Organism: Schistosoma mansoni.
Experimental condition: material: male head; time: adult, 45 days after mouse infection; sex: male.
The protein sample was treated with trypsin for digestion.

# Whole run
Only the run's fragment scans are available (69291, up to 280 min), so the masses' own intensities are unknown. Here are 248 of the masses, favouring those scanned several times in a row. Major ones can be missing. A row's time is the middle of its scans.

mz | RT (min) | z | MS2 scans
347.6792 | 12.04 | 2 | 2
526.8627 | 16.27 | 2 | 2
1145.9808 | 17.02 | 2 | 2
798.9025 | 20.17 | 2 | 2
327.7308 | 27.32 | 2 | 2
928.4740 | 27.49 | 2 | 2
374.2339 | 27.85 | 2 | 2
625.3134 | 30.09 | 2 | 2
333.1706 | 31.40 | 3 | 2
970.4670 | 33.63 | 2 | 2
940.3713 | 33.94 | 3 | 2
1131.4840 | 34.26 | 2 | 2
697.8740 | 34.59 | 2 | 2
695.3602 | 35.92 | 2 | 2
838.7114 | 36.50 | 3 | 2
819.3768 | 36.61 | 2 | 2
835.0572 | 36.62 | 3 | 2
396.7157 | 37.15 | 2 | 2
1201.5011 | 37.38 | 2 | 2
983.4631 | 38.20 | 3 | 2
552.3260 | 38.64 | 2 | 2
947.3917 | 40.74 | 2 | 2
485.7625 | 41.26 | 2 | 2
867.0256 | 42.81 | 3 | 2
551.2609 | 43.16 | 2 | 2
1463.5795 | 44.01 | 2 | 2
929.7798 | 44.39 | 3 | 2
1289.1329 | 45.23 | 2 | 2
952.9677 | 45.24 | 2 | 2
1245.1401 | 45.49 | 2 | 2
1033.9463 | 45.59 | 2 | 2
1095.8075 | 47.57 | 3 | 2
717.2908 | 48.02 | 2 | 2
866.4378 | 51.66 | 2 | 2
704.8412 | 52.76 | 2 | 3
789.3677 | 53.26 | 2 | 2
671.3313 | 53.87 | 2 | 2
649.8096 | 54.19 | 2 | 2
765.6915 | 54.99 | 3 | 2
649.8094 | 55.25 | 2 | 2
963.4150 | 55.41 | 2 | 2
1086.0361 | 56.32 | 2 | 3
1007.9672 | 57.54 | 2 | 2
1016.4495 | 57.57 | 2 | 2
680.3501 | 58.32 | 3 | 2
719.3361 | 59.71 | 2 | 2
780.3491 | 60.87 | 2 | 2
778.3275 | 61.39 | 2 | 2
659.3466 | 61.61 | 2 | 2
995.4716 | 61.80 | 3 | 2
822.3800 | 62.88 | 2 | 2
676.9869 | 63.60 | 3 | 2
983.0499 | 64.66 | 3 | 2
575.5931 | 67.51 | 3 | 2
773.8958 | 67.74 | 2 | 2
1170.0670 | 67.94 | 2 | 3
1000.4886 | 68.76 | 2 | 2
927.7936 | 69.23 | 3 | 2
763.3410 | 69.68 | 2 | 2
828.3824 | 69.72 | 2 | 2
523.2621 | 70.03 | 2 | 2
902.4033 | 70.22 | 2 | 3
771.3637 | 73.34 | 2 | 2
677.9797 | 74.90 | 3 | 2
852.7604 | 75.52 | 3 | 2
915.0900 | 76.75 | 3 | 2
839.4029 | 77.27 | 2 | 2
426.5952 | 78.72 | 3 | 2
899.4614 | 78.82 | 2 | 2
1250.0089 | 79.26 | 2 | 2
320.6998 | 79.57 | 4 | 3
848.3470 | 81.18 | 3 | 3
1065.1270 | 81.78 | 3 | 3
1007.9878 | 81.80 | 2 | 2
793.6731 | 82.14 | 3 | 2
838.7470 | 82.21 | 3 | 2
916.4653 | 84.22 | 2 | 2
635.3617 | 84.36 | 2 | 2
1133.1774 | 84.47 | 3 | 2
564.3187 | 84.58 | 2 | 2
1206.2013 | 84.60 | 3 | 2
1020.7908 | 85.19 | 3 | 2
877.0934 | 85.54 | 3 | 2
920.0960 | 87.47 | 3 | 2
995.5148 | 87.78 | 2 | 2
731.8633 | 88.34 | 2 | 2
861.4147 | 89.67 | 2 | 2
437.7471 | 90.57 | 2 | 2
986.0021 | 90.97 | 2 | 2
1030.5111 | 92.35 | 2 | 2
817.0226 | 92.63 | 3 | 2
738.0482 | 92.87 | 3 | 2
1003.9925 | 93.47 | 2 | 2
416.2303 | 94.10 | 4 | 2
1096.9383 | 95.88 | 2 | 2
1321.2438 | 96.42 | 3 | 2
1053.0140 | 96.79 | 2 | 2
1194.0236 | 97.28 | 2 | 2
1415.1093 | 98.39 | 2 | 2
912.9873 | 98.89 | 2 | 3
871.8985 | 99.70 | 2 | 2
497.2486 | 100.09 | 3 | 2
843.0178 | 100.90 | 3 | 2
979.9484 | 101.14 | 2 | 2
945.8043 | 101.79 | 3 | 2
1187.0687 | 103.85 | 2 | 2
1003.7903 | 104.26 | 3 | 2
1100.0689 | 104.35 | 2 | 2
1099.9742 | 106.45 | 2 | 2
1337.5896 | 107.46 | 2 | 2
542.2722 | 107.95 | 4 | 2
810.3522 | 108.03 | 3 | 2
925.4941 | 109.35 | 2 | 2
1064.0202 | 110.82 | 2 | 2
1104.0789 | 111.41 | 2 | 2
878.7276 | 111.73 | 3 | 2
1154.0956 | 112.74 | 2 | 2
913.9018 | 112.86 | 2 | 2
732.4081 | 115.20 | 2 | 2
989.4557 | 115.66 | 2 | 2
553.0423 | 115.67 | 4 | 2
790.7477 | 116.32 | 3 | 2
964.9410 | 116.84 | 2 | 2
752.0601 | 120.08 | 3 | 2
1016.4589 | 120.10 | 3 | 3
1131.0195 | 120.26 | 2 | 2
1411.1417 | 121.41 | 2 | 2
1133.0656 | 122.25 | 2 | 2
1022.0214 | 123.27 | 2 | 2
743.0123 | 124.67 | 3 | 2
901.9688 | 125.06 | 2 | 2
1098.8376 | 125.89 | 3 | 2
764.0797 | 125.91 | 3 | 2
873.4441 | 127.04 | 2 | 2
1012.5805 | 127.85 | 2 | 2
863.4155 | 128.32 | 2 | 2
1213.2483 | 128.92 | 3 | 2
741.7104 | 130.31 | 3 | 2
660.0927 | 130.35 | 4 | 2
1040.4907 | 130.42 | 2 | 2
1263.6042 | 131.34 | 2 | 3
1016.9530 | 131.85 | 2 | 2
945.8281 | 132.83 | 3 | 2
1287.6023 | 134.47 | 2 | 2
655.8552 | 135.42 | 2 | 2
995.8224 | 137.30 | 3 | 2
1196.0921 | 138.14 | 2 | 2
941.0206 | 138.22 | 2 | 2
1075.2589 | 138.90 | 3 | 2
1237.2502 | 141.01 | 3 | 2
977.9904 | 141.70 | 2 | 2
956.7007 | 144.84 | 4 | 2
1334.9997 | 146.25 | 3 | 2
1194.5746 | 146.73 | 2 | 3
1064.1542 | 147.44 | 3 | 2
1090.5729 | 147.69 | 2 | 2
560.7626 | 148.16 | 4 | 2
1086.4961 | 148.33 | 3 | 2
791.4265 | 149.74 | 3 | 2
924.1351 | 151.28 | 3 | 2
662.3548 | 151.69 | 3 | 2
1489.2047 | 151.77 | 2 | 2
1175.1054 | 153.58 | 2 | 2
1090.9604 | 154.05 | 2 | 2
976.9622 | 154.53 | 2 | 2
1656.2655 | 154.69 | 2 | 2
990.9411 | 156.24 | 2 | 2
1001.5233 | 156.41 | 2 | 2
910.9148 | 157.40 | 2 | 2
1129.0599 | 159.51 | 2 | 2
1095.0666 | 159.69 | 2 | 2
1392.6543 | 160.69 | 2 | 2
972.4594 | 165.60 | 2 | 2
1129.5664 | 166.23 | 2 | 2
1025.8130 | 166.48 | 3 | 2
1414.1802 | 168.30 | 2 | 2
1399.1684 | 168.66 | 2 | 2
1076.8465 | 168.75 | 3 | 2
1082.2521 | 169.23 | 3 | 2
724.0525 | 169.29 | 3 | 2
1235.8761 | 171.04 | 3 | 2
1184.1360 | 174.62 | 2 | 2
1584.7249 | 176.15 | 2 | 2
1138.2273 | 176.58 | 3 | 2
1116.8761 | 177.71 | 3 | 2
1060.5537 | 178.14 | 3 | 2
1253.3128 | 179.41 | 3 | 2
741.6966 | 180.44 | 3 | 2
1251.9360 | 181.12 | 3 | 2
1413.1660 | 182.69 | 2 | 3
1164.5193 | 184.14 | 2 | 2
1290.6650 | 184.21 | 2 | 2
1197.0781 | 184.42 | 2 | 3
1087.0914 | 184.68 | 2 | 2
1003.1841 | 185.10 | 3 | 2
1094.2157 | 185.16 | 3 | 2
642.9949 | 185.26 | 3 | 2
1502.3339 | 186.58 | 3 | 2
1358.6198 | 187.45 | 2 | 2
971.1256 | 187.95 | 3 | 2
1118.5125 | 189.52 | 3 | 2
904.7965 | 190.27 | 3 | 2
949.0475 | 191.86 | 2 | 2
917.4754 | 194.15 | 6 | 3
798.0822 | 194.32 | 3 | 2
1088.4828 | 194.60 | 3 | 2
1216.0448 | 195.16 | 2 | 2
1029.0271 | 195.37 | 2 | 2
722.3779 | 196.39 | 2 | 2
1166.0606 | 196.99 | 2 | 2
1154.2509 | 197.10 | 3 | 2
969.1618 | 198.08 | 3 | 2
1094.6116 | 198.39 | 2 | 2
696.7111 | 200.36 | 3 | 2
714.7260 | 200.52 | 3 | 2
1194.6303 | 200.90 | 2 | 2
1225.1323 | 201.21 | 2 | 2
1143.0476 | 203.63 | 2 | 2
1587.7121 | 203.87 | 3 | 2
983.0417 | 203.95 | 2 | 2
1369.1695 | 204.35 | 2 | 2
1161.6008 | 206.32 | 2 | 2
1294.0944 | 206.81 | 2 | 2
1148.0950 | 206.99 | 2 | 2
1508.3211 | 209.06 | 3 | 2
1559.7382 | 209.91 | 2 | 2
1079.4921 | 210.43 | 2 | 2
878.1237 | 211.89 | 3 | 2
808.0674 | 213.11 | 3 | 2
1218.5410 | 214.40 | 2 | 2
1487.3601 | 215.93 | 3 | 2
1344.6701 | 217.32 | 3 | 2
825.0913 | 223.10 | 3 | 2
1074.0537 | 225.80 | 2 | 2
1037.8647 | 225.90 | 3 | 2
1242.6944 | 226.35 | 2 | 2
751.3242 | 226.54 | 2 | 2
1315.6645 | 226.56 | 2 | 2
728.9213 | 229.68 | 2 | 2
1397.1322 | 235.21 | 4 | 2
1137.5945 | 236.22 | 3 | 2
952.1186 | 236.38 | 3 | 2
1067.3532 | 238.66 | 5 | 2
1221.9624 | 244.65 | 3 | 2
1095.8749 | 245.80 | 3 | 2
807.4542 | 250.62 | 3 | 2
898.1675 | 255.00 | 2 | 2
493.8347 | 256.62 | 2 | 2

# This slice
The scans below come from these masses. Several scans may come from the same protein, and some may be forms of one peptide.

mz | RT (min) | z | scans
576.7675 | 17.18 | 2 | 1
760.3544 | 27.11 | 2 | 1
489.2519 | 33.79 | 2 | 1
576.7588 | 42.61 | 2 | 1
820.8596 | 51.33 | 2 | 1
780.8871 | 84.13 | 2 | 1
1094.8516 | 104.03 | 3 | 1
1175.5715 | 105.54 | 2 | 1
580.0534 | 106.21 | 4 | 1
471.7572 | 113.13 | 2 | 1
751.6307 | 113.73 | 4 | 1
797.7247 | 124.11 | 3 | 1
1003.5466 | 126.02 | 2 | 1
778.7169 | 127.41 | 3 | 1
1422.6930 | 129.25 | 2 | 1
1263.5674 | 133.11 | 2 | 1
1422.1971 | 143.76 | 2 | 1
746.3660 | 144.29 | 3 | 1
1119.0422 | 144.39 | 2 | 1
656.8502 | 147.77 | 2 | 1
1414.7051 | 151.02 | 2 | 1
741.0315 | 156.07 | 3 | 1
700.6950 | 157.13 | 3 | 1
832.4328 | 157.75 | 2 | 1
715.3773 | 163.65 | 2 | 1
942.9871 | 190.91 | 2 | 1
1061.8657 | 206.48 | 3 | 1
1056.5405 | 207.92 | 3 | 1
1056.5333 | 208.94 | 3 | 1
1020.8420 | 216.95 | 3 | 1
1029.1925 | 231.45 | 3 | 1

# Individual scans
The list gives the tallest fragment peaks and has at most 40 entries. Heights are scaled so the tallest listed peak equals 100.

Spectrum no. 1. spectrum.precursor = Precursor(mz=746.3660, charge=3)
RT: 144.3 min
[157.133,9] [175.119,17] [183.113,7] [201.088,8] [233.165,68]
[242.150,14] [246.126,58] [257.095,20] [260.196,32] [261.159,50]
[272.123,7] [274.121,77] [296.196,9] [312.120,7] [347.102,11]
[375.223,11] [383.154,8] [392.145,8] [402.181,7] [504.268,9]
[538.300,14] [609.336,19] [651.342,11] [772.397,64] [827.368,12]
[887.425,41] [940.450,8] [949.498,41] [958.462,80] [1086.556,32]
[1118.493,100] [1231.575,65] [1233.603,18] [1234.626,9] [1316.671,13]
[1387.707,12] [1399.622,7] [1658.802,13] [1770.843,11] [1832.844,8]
Assigned peaks:
260.20,y2
375.22,y3
504.27,y4
949.50,y8
1086.56,y9
274.12,b2
1387.71,y12-CH4SO
1832.84,y16-H2O
940.45,b9-CH4SO
246.13,a2
272.12,int(AEA)
392.15,int(FED)
402.18,int(C(cam)IQ)
Top hit: IC(cam)IQAEAAM(ox)FHGQLFEDLK, strong

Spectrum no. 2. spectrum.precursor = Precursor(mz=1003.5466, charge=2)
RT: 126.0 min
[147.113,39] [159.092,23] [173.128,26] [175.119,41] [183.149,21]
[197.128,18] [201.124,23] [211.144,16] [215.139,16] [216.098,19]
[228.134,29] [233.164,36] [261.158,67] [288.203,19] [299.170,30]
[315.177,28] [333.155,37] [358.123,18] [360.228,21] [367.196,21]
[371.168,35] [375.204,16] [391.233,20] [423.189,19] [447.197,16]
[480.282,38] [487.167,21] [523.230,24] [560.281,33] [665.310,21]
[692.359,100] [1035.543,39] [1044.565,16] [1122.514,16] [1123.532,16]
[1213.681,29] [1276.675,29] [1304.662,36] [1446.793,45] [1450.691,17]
Assigned peaks:
147.11,y1
367.20,y3
480.28,y4
692.36,y6
1035.54,y9
1276.68,y11
1446.79,y13
333.16,b3
447.20,b4
560.28,b5
299.17,int(NLA)
375.20,int(FNL)
Top hit: NAFNLAVQLSQKPDIGYK, strong

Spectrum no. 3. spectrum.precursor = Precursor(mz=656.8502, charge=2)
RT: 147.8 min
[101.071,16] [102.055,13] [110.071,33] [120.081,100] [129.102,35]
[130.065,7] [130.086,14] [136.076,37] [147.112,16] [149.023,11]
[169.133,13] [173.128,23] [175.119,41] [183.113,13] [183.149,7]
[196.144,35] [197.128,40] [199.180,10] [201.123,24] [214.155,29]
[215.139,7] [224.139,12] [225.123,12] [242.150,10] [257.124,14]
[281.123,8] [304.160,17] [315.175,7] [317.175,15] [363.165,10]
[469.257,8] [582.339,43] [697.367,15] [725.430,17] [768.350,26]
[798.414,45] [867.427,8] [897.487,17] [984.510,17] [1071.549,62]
Assigned peaks:
175.12,y1
469.26,y3
582.34,y4
697.37,y5
798.41,y6
897.49,y7
984.51,y8
1071.55,y9
242.15,b2
224.14,b2-H2O
225.12,b2-NH3
101.07,a1
214.16,a2
173.13,int(LS-CO)
183.11,int(LS-H2O)
201.12,int(LS)
120.08,Imm-F
Top hit: QLSSVTDLFFR, very strong

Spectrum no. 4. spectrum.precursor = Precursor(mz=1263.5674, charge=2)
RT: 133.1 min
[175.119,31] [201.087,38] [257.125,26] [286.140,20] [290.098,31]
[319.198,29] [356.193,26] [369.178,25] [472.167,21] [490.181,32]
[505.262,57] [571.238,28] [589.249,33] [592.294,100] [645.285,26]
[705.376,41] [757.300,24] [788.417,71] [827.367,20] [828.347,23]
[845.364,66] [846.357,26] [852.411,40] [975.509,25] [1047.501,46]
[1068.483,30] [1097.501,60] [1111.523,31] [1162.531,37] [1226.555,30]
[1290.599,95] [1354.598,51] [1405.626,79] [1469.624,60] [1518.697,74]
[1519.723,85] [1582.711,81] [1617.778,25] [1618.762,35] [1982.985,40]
Assigned peaks:
319.20,y3
505.26,y5
592.29,y6
705.38,y7
852.41,y8
1111.52,y10
1354.60,y13
1469.62,y14
1582.71,y15
201.09,b2
490.18,b5
589.25,b6
845.36,b9
788.42,y8-CH4SO
1290.60,y13-CH4SO
1405.63,y14-CH4SO
1617.78,y16-CH4SO
472.17,b5-H2O
571.24,b6-H2O
757.30,b8-NH3
828.35,b9-NH3
257.13,int(ANA)
286.14,int(DVA)
290.10,int(SSD)
356.19,int(VANA)
Top hit: AESSDVANAVLDGADC(cam)VM(ox)LSGETAK, very strong

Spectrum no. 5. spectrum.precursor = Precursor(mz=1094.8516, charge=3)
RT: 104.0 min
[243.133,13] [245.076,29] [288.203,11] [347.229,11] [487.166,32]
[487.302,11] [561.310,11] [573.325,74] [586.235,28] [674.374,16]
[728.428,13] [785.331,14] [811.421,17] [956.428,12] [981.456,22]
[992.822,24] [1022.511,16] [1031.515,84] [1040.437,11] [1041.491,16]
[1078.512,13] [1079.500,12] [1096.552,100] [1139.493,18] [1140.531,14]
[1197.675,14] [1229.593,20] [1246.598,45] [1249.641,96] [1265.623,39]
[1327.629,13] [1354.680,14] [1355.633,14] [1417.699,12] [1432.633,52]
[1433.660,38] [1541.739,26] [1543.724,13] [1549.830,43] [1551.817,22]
Assigned peaks:
347.23,y3
573.33,y5
674.37,y6
811.42,y7
1246.60,y11
1040.44,b9
1139.49,b10
1355.63,b24^2
1229.59,y11-NH3
1543.72,y14-NH3
1417.70,y25-H2O^2
561.31,int(PNHVI)
Top hit: VDESFNPNHVIQNNNNTVSNSFHTPESIK, strong

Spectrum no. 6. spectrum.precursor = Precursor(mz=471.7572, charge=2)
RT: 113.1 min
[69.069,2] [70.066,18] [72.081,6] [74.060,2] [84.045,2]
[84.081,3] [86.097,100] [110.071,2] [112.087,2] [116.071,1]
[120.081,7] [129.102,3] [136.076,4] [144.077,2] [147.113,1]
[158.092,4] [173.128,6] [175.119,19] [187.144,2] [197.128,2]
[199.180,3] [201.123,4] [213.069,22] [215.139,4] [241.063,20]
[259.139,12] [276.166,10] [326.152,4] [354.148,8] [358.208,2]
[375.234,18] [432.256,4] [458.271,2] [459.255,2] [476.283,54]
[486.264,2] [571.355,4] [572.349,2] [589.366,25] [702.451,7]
Assigned peaks:
175.12,y1
276.17,y2
375.23,y3
476.28,y4
589.37,y5
702.45,y6
241.06,b2
354.15,b3
158.09,y1-NH3
259.14,y2-NH3
358.21,y3-NH3
458.27,y4-H2O
459.26,y4-NH3
571.36,y5-H2O
213.07,a2
326.15,a3
173.13,int(TV-CO)
187.14,int(LT-CO)
197.13,int(LT-H2O)
201.12,int(TV)
215.14,int(LT)
70.07,Imm-P
72.08,Imm-V
74.06,Imm-T
86.10,Imm-L/I
112.09,Imm-R-NH3
Top hit: C(pyrocam)PILTVTR, moderate

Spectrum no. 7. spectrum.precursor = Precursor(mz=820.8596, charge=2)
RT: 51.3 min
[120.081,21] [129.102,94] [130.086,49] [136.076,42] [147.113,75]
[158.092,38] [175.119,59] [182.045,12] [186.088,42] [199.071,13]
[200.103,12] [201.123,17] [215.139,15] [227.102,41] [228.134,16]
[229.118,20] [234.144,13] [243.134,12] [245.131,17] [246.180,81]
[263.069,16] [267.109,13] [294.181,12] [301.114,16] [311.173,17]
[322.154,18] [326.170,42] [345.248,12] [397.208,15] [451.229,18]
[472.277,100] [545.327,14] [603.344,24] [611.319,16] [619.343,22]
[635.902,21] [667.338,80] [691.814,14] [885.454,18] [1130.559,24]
Assigned peaks: no ion series assigned
Top hit: unassigned

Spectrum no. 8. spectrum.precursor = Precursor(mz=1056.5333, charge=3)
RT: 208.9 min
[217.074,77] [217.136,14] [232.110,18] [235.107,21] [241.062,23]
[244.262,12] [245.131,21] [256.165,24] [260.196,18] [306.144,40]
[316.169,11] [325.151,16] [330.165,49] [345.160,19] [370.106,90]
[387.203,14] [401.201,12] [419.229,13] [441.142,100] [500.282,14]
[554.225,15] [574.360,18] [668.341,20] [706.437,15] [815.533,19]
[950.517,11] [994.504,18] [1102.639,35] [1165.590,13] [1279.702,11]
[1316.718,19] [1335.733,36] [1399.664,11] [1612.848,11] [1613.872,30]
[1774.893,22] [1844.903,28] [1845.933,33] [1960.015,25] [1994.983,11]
Assigned peaks:
260.20,y2
574.36,y5
815.53,y7
1102.64,y10
1316.72,y12
1774.89,y16
1845.93,y17
330.17,b3
401.20,b4
256.17,int(AAL)
306.14,int(YAA)
316.17,int(ALM)
345.16,int(LAC(cam))
387.20,int(AALM)
419.23,int(YAAL)
Top hit: SELAC(cam)VYAALMLADDDIDVTADKINTVLK, strong

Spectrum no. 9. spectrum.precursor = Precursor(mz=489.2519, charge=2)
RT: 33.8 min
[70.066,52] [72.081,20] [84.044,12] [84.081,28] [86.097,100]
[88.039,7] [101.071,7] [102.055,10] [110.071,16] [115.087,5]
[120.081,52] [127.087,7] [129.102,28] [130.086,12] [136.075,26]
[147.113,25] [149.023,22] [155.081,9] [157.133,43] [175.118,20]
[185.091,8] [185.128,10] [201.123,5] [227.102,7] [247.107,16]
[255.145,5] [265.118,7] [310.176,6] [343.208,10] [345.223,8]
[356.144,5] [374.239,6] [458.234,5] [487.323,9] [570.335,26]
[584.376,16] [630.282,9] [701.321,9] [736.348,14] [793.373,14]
Assigned peaks:
147.11,y1
310.18,y2
736.35,y6
793.37,y7
185.13,b2
129.10,y1-H2O
130.09,y1-NH3
157.13,a2
127.09,int(GP-CO)
155.08,int(GP)
227.10,int(PE)
356.14,int(PEE)
70.07,Imm-P
84.04,Imm-E-H2O
84.08,Imm-K-NH3
86.10,Imm-L/I
102.06,Imm-E
136.08,Imm-Y
Top hit: ALGPEEAYK, very strong

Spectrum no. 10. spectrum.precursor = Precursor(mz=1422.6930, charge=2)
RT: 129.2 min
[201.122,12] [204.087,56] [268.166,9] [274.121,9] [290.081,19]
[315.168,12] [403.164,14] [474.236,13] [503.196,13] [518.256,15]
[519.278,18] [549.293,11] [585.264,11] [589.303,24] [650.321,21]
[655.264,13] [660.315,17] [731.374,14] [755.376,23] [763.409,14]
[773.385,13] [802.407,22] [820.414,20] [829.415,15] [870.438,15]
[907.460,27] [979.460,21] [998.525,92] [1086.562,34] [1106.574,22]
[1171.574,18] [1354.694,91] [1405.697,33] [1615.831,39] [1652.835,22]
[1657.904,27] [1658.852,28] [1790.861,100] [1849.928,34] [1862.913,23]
Assigned peaks:
518.26,y6
589.30,y7
731.37,y9
802.41,y10
998.53,y12
1354.69,y16
201.12,a2
268.17,int(APV)
Top hit: DLLM(ox)SMGSAAPSAVAAPTSAPVAAAAGGGAEK via the M+1 peak, very weak; or DLLMSM(ox)GSAAPSAVAAPTSAPVAAAAGGGAEK via the M+1 peak, very weak

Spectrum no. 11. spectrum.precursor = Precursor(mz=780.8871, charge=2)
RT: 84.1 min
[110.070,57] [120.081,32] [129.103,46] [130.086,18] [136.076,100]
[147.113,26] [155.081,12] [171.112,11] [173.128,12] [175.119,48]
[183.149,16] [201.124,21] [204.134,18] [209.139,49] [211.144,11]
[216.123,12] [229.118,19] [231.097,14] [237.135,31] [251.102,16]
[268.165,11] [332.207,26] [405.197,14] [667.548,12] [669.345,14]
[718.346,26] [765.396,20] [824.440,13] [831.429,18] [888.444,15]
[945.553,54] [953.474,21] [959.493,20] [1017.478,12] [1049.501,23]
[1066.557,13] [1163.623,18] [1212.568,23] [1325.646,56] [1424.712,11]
Assigned peaks:
175.12,y1
718.35,y6
831.43,y7
959.49,y8
231.10,b2
110.07,Imm-H
120.08,Imm-F
Top hit: TEEQLQLGMHAFR via the M+1 peak, moderate

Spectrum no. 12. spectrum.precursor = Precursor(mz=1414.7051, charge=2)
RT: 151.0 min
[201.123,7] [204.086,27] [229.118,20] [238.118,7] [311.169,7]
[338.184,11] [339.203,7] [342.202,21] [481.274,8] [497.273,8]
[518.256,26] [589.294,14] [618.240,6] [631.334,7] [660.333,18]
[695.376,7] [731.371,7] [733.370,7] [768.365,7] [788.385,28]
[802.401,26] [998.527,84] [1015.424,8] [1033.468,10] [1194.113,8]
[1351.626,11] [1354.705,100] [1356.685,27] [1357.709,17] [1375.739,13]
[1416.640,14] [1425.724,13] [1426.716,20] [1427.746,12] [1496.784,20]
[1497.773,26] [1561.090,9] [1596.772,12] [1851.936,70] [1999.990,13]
Assigned peaks:
518.26,y6
589.29,y7
660.33,y8
731.37,y9
802.40,y10
998.53,y12
1354.71,y16
1425.72,y17
1496.78,y18
1356.69,y31^2
229.12,b2
342.20,b3
201.12,a2
339.20,int(VAAP)
481.27,int(PVAAAA)
497.27,int(PSAVAA)
1426.72,y17 M+1
Top hit: DLLMSMGSAAPSAVAAPTSAPVAAAAGGGAEK via the M+1 peak, strong

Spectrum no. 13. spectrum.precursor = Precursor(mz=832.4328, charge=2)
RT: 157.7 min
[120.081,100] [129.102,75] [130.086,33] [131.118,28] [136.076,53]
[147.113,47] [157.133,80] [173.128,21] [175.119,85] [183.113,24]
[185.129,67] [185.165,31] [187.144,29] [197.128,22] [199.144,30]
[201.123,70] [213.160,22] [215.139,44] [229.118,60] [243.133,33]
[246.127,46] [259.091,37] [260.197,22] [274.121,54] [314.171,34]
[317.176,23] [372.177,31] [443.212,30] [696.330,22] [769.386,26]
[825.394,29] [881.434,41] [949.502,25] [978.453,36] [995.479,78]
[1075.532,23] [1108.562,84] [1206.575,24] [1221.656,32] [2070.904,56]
Assigned peaks:
175.12,y1
881.43,y7
995.48,y8
1108.56,y9
1221.66,y10
185.13,b2
314.17,b3
443.21,b4
978.45,y8-NH3
157.13,a2
372.18,int(LEE)
120.08,Imm-F
Top hit: ALEELLNSEELFTR, very strong

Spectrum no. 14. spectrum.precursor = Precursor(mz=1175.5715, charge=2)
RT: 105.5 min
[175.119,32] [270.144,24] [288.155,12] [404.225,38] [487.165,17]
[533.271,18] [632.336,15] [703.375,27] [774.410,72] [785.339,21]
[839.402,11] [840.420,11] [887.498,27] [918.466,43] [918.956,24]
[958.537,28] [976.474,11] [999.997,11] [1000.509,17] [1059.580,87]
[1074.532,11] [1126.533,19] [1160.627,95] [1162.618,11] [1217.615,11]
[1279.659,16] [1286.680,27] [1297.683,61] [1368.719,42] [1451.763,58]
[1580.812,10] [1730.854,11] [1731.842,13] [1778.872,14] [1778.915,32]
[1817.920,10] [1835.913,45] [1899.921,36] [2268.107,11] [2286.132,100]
Assigned peaks:
175.12,y1
404.23,y4
533.27,y5
632.34,y6
703.38,y7
774.41,y8
887.50,y9
958.54,y10
1059.58,y11
1160.63,y12
1297.68,y13
1368.72,y14
1899.92,y19
288.16,b3
1451.76,y15-CH4SO
1580.81,y16-CH4SO
1835.91,y19-CH4SO
270.14,b3-H2O
Top hit: SSLYGPTEM(ox)AHTTAIAAVEAASR, very strong

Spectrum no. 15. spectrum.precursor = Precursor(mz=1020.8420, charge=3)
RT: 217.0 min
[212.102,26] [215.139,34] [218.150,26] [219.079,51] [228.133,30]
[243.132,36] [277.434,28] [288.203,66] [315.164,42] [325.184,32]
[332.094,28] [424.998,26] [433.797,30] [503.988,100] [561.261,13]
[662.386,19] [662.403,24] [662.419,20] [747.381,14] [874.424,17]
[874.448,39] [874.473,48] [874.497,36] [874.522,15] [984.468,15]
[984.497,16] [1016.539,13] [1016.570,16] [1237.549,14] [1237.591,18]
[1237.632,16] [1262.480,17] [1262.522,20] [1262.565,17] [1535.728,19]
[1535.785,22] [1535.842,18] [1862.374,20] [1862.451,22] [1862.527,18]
Assigned peaks: no ion series assigned
Top hit: unidentified

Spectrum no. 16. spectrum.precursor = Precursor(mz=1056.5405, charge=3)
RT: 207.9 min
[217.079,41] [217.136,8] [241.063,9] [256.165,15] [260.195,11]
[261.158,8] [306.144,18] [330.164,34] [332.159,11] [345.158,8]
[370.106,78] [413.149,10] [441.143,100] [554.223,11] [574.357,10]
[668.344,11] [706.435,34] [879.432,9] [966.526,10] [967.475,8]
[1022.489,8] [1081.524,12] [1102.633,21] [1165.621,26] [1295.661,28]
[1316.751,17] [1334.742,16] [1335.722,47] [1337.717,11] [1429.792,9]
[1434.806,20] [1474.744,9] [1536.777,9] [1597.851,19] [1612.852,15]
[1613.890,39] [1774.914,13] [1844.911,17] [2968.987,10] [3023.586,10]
The same precursor as scan 8. Recurring here: scan 8's b3, y2, y5, y10 and y16.
Assigned peaks:
260.20,y2
574.36,y5
1102.63,y10
1316.75,y12
1429.79,y13
1774.91,y16
217.08,b2
330.16,b3
879.43,y16-NH3^2
1295.66,y24-NH3^2
256.17,int(AAL)
306.14,int(YAA)
345.16,int(LAC(cam))
Top hit: SELAC(cam)VYAALMLADDDIDVTADKINTVLK, strong

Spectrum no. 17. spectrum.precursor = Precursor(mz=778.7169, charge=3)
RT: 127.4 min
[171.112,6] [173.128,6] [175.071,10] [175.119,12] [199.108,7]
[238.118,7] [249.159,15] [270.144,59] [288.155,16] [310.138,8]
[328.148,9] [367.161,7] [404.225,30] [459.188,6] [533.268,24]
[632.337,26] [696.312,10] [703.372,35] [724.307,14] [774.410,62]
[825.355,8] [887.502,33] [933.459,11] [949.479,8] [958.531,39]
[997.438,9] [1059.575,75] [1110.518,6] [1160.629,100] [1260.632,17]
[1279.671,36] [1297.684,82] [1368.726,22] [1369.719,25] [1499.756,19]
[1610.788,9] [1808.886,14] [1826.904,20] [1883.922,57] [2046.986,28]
Relative to scan 14, this peptide measures about 16.00 Da lighter. Recurring here: scan 14's y6, y7, y8, y10, y11, y12, y13 and y14. Moved by the same mass: that scan's y19 to 1883.92.
Assigned peaks:
175.12,y1
404.23,y4
533.27,y5
632.34,y6
703.37,y7
774.41,y8
958.53,y10
1059.58,y11
1160.63,y12
1297.68,y13
1368.73,y14
1499.76,y15
1826.90,y18
1883.92,y19
2046.99,y20
175.07,b2
288.16,b3
1279.67,y13-H2O
1610.79,y16-H2O
1808.89,y18-H2O
933.46,y19-H2O^2
270.14,b3-H2O
171.11,int(AV)
199.11,int(PT)
310.14,int(PTE-H2O)
328.15,int(PTE)
459.19,int(PTEM)
1369.72,y14 M+1
Top hit: SSLYGPTEMAHTTAIAAVEAASR, very strong

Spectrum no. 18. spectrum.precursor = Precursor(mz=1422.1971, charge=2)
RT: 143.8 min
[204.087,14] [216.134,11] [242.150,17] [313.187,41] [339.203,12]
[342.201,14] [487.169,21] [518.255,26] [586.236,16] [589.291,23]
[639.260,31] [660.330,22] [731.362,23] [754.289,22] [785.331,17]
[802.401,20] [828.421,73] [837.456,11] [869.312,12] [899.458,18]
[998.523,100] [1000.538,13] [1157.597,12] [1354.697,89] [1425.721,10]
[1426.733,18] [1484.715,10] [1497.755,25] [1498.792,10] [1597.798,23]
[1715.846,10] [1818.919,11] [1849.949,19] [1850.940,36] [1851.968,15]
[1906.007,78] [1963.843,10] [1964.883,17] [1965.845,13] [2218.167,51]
Assigned peaks:
518.26,y6
589.29,y7
660.33,y8
731.36,y9
802.40,y10
998.52,y12
1354.70,y16
1425.72,y17
1850.94,y22
342.20,b3
242.15,int(AVA)
313.19,int(AVAA)
339.20,int(VAAP)
Top hit: DLLMSM(ox)GSAAPSAVAAPTSAPVAAAAGGGAEK, weak; or DLLM(ox)SMGSAAPSAVAAPTSAPVAAAAGGGAEK, very weak

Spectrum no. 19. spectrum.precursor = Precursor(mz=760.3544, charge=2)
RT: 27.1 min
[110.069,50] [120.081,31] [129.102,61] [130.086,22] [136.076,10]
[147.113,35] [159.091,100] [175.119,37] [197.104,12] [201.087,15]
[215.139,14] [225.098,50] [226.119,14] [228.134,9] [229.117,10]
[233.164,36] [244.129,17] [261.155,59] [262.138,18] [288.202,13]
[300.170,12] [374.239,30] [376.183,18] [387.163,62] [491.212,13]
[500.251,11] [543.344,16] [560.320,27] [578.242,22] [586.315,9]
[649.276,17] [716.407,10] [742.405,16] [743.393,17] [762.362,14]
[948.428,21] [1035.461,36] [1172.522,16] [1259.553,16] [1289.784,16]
Assigned peaks:
147.11,y1
262.14,y2
376.18,y3
491.21,y4
578.24,y5
649.28,y6
762.36,y7
948.43,y9
1035.46,y10
1172.52,y11
1259.55,y12
261.16,b2
129.10,y1-H2O
130.09,y1-NH3
244.13,y2-H2O
233.16,a2
197.10,int(SH-CO)
225.10,int(SH)
110.07,Imm-H
120.08,Imm-F
Top hit: FISHSGELASDNDK, very strong

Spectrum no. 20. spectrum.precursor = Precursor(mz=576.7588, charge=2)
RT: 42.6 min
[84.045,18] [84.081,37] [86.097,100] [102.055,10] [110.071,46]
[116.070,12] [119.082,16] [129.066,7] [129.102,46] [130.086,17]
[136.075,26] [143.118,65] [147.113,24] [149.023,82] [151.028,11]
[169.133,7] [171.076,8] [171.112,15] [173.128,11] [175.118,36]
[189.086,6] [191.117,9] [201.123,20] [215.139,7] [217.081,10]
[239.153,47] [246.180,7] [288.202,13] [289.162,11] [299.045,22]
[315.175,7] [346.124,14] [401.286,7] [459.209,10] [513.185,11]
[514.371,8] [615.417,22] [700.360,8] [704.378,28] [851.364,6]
Assigned peaks:
175.12,y1
84.05,a1
136.08,Imm-Y
Top hit: (pyro)-QQVTSYC(cam)QR, weak

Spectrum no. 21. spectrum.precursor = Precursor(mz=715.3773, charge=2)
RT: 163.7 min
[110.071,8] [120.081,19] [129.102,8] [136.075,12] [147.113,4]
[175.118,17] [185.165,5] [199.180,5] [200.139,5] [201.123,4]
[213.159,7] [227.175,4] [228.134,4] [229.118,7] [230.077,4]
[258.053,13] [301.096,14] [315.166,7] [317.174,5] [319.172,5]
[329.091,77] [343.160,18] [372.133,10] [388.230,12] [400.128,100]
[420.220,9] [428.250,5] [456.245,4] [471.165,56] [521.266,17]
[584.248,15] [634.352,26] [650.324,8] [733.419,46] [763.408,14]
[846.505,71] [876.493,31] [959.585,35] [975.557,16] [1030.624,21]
Assigned peaks:
175.12,y1
319.17,y3
420.22,y4
521.27,y5
634.35,y6
733.42,y7
846.51,y8
959.59,y9
1030.62,y10
258.05,b2
329.09,b3
400.13,b4
471.17,b5
584.25,b6
301.10,a3
372.13,a4
185.17,int(IV-CO)
199.18,int(II-CO)
213.16,int(IV)
227.18,int(II)
Top hit: C(cam)N(-nh3)AAAIIVITTSGR, moderate

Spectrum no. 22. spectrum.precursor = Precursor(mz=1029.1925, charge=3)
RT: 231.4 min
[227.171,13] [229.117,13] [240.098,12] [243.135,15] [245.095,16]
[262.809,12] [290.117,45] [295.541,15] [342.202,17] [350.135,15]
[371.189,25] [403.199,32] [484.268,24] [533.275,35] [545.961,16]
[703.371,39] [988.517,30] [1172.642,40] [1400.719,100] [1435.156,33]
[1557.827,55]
Assigned peaks: no ion series assigned
Top hit: not identified

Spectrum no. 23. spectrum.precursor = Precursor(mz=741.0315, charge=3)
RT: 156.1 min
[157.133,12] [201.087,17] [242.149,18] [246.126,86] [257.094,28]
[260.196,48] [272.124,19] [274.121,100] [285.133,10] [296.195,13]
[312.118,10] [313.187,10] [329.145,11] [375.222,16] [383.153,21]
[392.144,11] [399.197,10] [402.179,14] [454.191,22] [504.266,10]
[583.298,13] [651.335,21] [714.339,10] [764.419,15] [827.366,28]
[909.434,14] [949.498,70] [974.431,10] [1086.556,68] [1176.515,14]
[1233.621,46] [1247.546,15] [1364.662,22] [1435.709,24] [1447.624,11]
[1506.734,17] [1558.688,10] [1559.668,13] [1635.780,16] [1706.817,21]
Against scan 1, the neutral mass is about 16.00 Da lighter. Shared peaks include that scan's b2, y2, y3, y4, y8 and y9.
Assigned peaks:
260.20,y2
375.22,y3
504.27,y4
651.34,y5
764.42,y6
949.50,y8
1086.56,y9
1233.62,y10
1364.66,y11
1435.71,y12
1506.73,y13
1635.78,y14
1706.82,y15
274.12,b2
909.43,y16-NH3^2
246.13,a2
201.09,int(AE)
242.15,int(IQ)
272.12,int(AEA)
285.13,int(FH)
313.19,int(IQA)
329.15,int(QAE)
392.14,int(FED)
402.18,int(C(cam)IQ)
Top hit: IC(cam)IQAEAAMFHGQLFEDLK, very strong

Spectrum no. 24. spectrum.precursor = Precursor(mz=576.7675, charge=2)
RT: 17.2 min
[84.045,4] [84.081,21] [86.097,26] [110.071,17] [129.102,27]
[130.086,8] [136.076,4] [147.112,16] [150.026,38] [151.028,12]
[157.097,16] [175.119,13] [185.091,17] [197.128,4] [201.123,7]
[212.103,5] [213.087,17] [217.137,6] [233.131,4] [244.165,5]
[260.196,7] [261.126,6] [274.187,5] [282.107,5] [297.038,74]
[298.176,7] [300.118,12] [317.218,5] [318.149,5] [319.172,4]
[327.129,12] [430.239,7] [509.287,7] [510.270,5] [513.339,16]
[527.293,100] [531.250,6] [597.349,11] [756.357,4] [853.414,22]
Assigned peaks:
175.12,y1
430.24,y4
527.29,y5
756.36,y7
853.41,y8
185.09,b2
300.12,b3
510.27,y5-NH3
282.11,b3-H2O
157.10,a2
327.13,int(DPN)
Top hit: SPDPNDPPSAR, very strong

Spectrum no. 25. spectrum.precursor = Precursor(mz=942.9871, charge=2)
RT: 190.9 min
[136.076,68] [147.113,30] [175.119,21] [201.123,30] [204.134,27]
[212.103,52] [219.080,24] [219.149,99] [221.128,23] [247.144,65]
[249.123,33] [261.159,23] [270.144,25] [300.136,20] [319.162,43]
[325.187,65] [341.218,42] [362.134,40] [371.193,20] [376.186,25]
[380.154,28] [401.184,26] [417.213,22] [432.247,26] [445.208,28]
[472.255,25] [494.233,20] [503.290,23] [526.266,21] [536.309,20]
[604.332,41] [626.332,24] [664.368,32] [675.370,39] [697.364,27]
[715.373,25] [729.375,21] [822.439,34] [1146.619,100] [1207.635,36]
Assigned peaks:
147.11,y1
204.13,y2
319.16,y3
432.25,y4
503.29,y5
604.33,y6
675.37,y7
822.44,y8
1146.62,y11
247.14,b2
376.19,b3
445.21,b4-H2O
219.15,a2
212.10,int(PN)
261.16,int(LF)
325.19,int(LPN)
472.26,int(PNLF)
136.08,Imm-Y
Top hit: FVESYLPNLFATALN(deam)GK, very strong

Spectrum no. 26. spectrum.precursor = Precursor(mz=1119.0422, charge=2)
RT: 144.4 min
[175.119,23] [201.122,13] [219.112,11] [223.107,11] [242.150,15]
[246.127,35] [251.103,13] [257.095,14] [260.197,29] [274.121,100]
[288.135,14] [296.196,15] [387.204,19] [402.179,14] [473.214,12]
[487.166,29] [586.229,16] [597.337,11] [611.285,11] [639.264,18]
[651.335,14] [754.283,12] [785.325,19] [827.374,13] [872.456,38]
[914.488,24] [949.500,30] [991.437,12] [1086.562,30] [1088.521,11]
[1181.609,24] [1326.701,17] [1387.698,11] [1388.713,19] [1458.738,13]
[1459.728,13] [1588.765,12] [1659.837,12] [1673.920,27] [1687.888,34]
Same neutral mass as scan 1, at another charge and at about the same time. The peaks in common include that scan's b2, y2, y8 and y9.
Assigned peaks:
260.20,y2
651.34,y5
949.50,y8
1086.56,y9
274.12,b2
387.20,b3
1387.70,y12-CH4SO
1458.74,y13-CH4SO
246.13,a2
402.18,int(C(cam)IQ)
473.21,int(C(cam)IQA)
Top hit: IC(cam)IQAEAAM(ox)FHGQLFEDLK, strong

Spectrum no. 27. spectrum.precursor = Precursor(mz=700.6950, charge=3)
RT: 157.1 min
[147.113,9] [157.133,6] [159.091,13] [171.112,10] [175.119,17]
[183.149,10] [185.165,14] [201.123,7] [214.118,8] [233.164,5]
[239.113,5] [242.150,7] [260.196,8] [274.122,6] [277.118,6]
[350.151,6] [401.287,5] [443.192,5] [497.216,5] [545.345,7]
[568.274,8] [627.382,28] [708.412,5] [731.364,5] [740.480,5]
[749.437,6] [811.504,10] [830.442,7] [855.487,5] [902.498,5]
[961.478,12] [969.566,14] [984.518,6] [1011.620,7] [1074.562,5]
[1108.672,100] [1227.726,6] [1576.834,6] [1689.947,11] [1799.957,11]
Assigned peaks:
147.11,y1
260.20,y2
545.35,y4
708.41,y5
984.52,y7
274.12,b2
159.09,Imm-W
Top hit: LC(cam)KPIQNDFEFYWVLK, strong
Probably mixed in: VAIQLNDTHPSLAIPELLR, charge 3, m/z 700.73; its peaks: b2 171.11, y1 175.12, y3 401.29, y5 627.38, y7 811.50, y9 1011.62, y10 1108.67

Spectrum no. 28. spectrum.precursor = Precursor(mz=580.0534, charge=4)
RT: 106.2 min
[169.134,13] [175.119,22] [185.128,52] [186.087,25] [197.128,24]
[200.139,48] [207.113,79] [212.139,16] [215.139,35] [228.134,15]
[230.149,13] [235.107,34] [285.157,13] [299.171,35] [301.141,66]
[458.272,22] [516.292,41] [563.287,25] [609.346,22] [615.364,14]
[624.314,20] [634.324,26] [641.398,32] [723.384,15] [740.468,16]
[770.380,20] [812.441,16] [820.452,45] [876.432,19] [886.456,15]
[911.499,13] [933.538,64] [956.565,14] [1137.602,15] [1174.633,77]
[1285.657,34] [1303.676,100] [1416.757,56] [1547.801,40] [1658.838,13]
Assigned peaks:
175.12,y1
956.57,y8
1174.63,y10
1303.68,y11
1416.76,y12
1547.80,y13
197.13,b2
770.38,b7
609.35,y5-NH3
1285.66,y11-H2O
1658.84,y14-NH3
624.31,b6-H2O
169.13,a2
Top hit: PVIC(cam)ATQMLESMTTKPRPTR, strong

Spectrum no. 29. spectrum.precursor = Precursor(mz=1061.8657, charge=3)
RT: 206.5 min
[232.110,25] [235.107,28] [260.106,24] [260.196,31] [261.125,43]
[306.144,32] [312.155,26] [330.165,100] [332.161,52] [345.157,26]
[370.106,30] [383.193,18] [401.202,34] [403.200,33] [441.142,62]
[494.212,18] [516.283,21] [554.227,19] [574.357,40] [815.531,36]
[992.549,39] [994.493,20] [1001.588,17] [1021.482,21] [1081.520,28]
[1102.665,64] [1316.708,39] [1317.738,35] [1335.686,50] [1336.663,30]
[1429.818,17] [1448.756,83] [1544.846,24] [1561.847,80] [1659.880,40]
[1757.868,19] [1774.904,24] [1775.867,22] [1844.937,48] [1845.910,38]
Against scan 16, this peptide measures about 15.98 Da heavier. The peaks in common include that scan's b3, y2, y5, y13 and y16.
Assigned peaks:
260.20,y2
574.36,y5
815.53,y7
1001.59,y9
1429.82,y13
1544.85,y14
1659.88,y15
1774.90,y16
330.17,b3
401.20,b4
1757.87,y16-NH3
312.16,b3-H2O
383.19,b4-H2O
306.14,int(YAA)
332.16,int(ALM(ox))
345.16,int(LAC(cam))
403.20,int(AALM(ox))
Top hit: SELAC(cam)VYAALM(ox)LADDDIDVTADKINTVLK, strong

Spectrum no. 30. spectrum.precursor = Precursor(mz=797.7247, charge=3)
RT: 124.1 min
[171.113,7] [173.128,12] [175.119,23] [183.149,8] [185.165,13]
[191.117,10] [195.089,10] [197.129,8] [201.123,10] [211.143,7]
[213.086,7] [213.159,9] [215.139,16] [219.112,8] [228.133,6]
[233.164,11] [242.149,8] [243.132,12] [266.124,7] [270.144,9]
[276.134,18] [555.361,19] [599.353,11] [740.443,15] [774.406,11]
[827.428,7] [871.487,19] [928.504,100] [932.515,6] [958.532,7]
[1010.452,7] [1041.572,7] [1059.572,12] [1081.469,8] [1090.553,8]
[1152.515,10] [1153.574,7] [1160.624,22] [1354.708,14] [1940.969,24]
Assigned peaks:
175.12,y1
774.41,y8
958.53,y10
1059.57,y11
1160.62,y12
1354.71,y13
1940.97,y19
1041.57,y11-H2O
270.14,b3-H2O
242.15,int(AAV)
Top hit: SSLYGPTEMAH(cam)TTAIAAVEAASR, very weak

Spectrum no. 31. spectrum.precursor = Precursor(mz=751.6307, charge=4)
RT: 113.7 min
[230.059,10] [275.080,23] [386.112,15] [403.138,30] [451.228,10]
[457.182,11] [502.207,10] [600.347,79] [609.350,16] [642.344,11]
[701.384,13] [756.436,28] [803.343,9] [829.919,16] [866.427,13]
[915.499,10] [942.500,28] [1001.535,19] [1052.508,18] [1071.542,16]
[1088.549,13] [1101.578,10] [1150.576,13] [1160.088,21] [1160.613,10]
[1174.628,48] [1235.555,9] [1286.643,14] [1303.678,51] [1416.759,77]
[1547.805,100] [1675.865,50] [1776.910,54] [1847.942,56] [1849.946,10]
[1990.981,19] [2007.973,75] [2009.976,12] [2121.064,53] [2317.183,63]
Compared with scan 28, this peptide measures about 686.31 Da heavier. Shared peaks include scan 28's y10, y11, y12 and y13.
Assigned peaks:
1174.63,y10
1303.68,y11
1416.76,y12
1547.81,y13
1675.87,y14
1776.91,y15
1847.94,y16
2007.97,y17
2121.06,y18
2317.18,y20
275.08,b2
403.14,b3
502.21,b4
609.35,y5-NH3
1286.64,y11-NH3
829.92,y14-NH3^2
1052.51,y18-NH3^2
1150.58,y20-NH3^2
386.11,b3-NH3
866.43,b8-NH3
Top hit: C(cam)NQVGKPVIC(cam)ATQMLESMTTKPRPTR, very strong

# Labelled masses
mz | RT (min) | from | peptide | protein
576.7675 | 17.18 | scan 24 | SPDPNDPPSAR | Family S28 unassigned peptidase (S28 family) (G4VRT6)
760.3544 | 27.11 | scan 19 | FISHSGELASDNDK | CSN8_PSD8_EIF3K domain-containing protein (G4VAX2)
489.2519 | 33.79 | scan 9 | ALGPEEAYK | ATP synthase subunit epsilon, mitochondrial (A0A5K4F785)
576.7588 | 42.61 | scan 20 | (pyro)-QQVTSYC(cam)QR (only a guess) | Family S28 unassigned peptidase (S28 family) (G4VRT6), if the peptide is right
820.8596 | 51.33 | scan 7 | unknown | -
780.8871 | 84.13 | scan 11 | TEEQLQLGMHAFR via the M+1 peak (uncertain) | -
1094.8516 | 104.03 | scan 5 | VDESFNPNHVIQNNNNTVSNSFHTPESIK | Ras-associating domain-containing protein (A0A3Q0KQU8)
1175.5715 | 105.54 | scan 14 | SSLYGPTEM(ox)AHTTAIAAVEAASR | Pyruvate kinase (A0A3Q0KH21)
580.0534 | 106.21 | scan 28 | PVIC(cam)ATQMLESMTTKPRPTR | Pyruvate kinase (A0A3Q0KH21)
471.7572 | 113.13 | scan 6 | C(pyrocam)PILTVTR (uncertain) | Pyruvate kinase (A0A3Q0KH21), if the peptide is right
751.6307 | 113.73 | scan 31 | C(cam)NQVGKPVIC(cam)ATQMLESMTTKPRPTR | Pyruvate kinase (A0A3Q0KH21)
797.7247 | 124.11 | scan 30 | SSLYGPTEMAH(cam)TTAIAAVEAASR (only a guess) | Pyruvate kinase (A0A3Q0KH21), if the peptide is right
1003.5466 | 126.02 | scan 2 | NAFNLAVQLSQKPDIGYK | Family S28 unassigned peptidase (S28 family) (G4VRT6)
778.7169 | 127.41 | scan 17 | SSLYGPTEMAHTTAIAAVEAASR | Pyruvate kinase (A0A3Q0KH21)
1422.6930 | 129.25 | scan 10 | DLLM(ox)SMGSAAPSAVAAPTSAPVAAAAGGGAEK via the M+1 peak (only a guess) | Large ribosomal subunit protein P1 (G4VJS1), if the peptide is right
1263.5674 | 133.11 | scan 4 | AESSDVANAVLDGADC(cam)VM(ox)LSGETAK | Pyruvate kinase (A0A3Q0KH21)
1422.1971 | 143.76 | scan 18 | DLLMSM(ox)GSAAPSAVAAPTSAPVAAAAGGGAEK (site uncertain) | Large ribosomal subunit protein P1 (G4VJS1)
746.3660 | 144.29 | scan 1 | IC(cam)IQAEAAM(ox)FHGQLFEDLK | Pyruvate kinase (A0A3Q0KH21)
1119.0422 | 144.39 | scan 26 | IC(cam)IQAEAAM(ox)FHGQLFEDLK | Pyruvate kinase (A0A3Q0KH21)
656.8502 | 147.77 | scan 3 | QLSSVTDLFFR | CSN8_PSD8_EIF3K domain-containing protein (G4VAX2)
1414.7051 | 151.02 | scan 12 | DLLMSMGSAAPSAVAAPTSAPVAAAAGGGAEK via the M+1 peak | Large ribosomal subunit protein P1 (G4VJS1)
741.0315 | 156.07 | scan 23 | IC(cam)IQAEAAMFHGQLFEDLK | Pyruvate kinase (A0A3Q0KH21)
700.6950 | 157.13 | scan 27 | LC(cam)KPIQNDFEFYWVLK | Family S28 unassigned peptidase (S28 family) (G4VRT6)
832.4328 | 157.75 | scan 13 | ALEELLNSEELFTR | Ras-associating domain-containing protein (A0A3Q0KQU8)
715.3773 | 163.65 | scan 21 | C(cam)N(-nh3)AAAIIVITTSGR (uncertain) | Pyruvate kinase (A0A3Q0KH21), if the peptide is right
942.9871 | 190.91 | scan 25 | FVESYLPNLFATALN(deam)GK | Large ribosomal subunit protein P1 (G4VJS1)
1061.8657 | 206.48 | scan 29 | SELAC(cam)VYAALM(ox)LADDDIDVTADKINTVLK | Large ribosomal subunit protein P1 (G4VJS1)
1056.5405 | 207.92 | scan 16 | SELAC(cam)VYAALMLADDDIDVTADKINTVLK | Large ribosomal subunit protein P1 (G4VJS1)
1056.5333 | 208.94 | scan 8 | SELAC(cam)VYAALMLADDDIDVTADKINTVLK | Large ribosomal subunit protein P1 (G4VJS1)
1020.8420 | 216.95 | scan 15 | unknown | -
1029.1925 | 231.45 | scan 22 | unknown | -

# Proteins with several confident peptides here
- Scans 1, 4, 14, 17, 23, 26, 28 and 31: 5 peptides of Pyruvate kinase (A0A3Q0KH21). These scans cover residues 329-379 and 393-434 of its 561 residues. Scans 6, 21 and 30 may belong here too.
- Scans 2, 24 and 27: 3 peptides of Family S28 unassigned peptidase (S28 family) (G4VRT6). These scans cover residues 216-233, 241-256 and 446-456 of its 472 residues. Scan 20 may belong here too.
- Scans 3 and 19: 2 peptides of CSN8_PSD8_EIF3K domain-containing protein (G4VAX2). These scans cover residues 123-133 and 171-184 of its 211 residues.
- Scans 5 and 13: 2 peptides of Ras-associating domain-containing protein (A0A3Q0KQU8). These scans cover residues 134-147 and 843-871 of its 1052 residues.
- Scans 8, 12, 16, 18, 25 and 29: 3 peptides of Large ribosomal subunit protein P1 (G4VJS1). These scans cover residues 4-32, 38-54 and 58-89 of its 116 residues. Scan 10 may belong here too.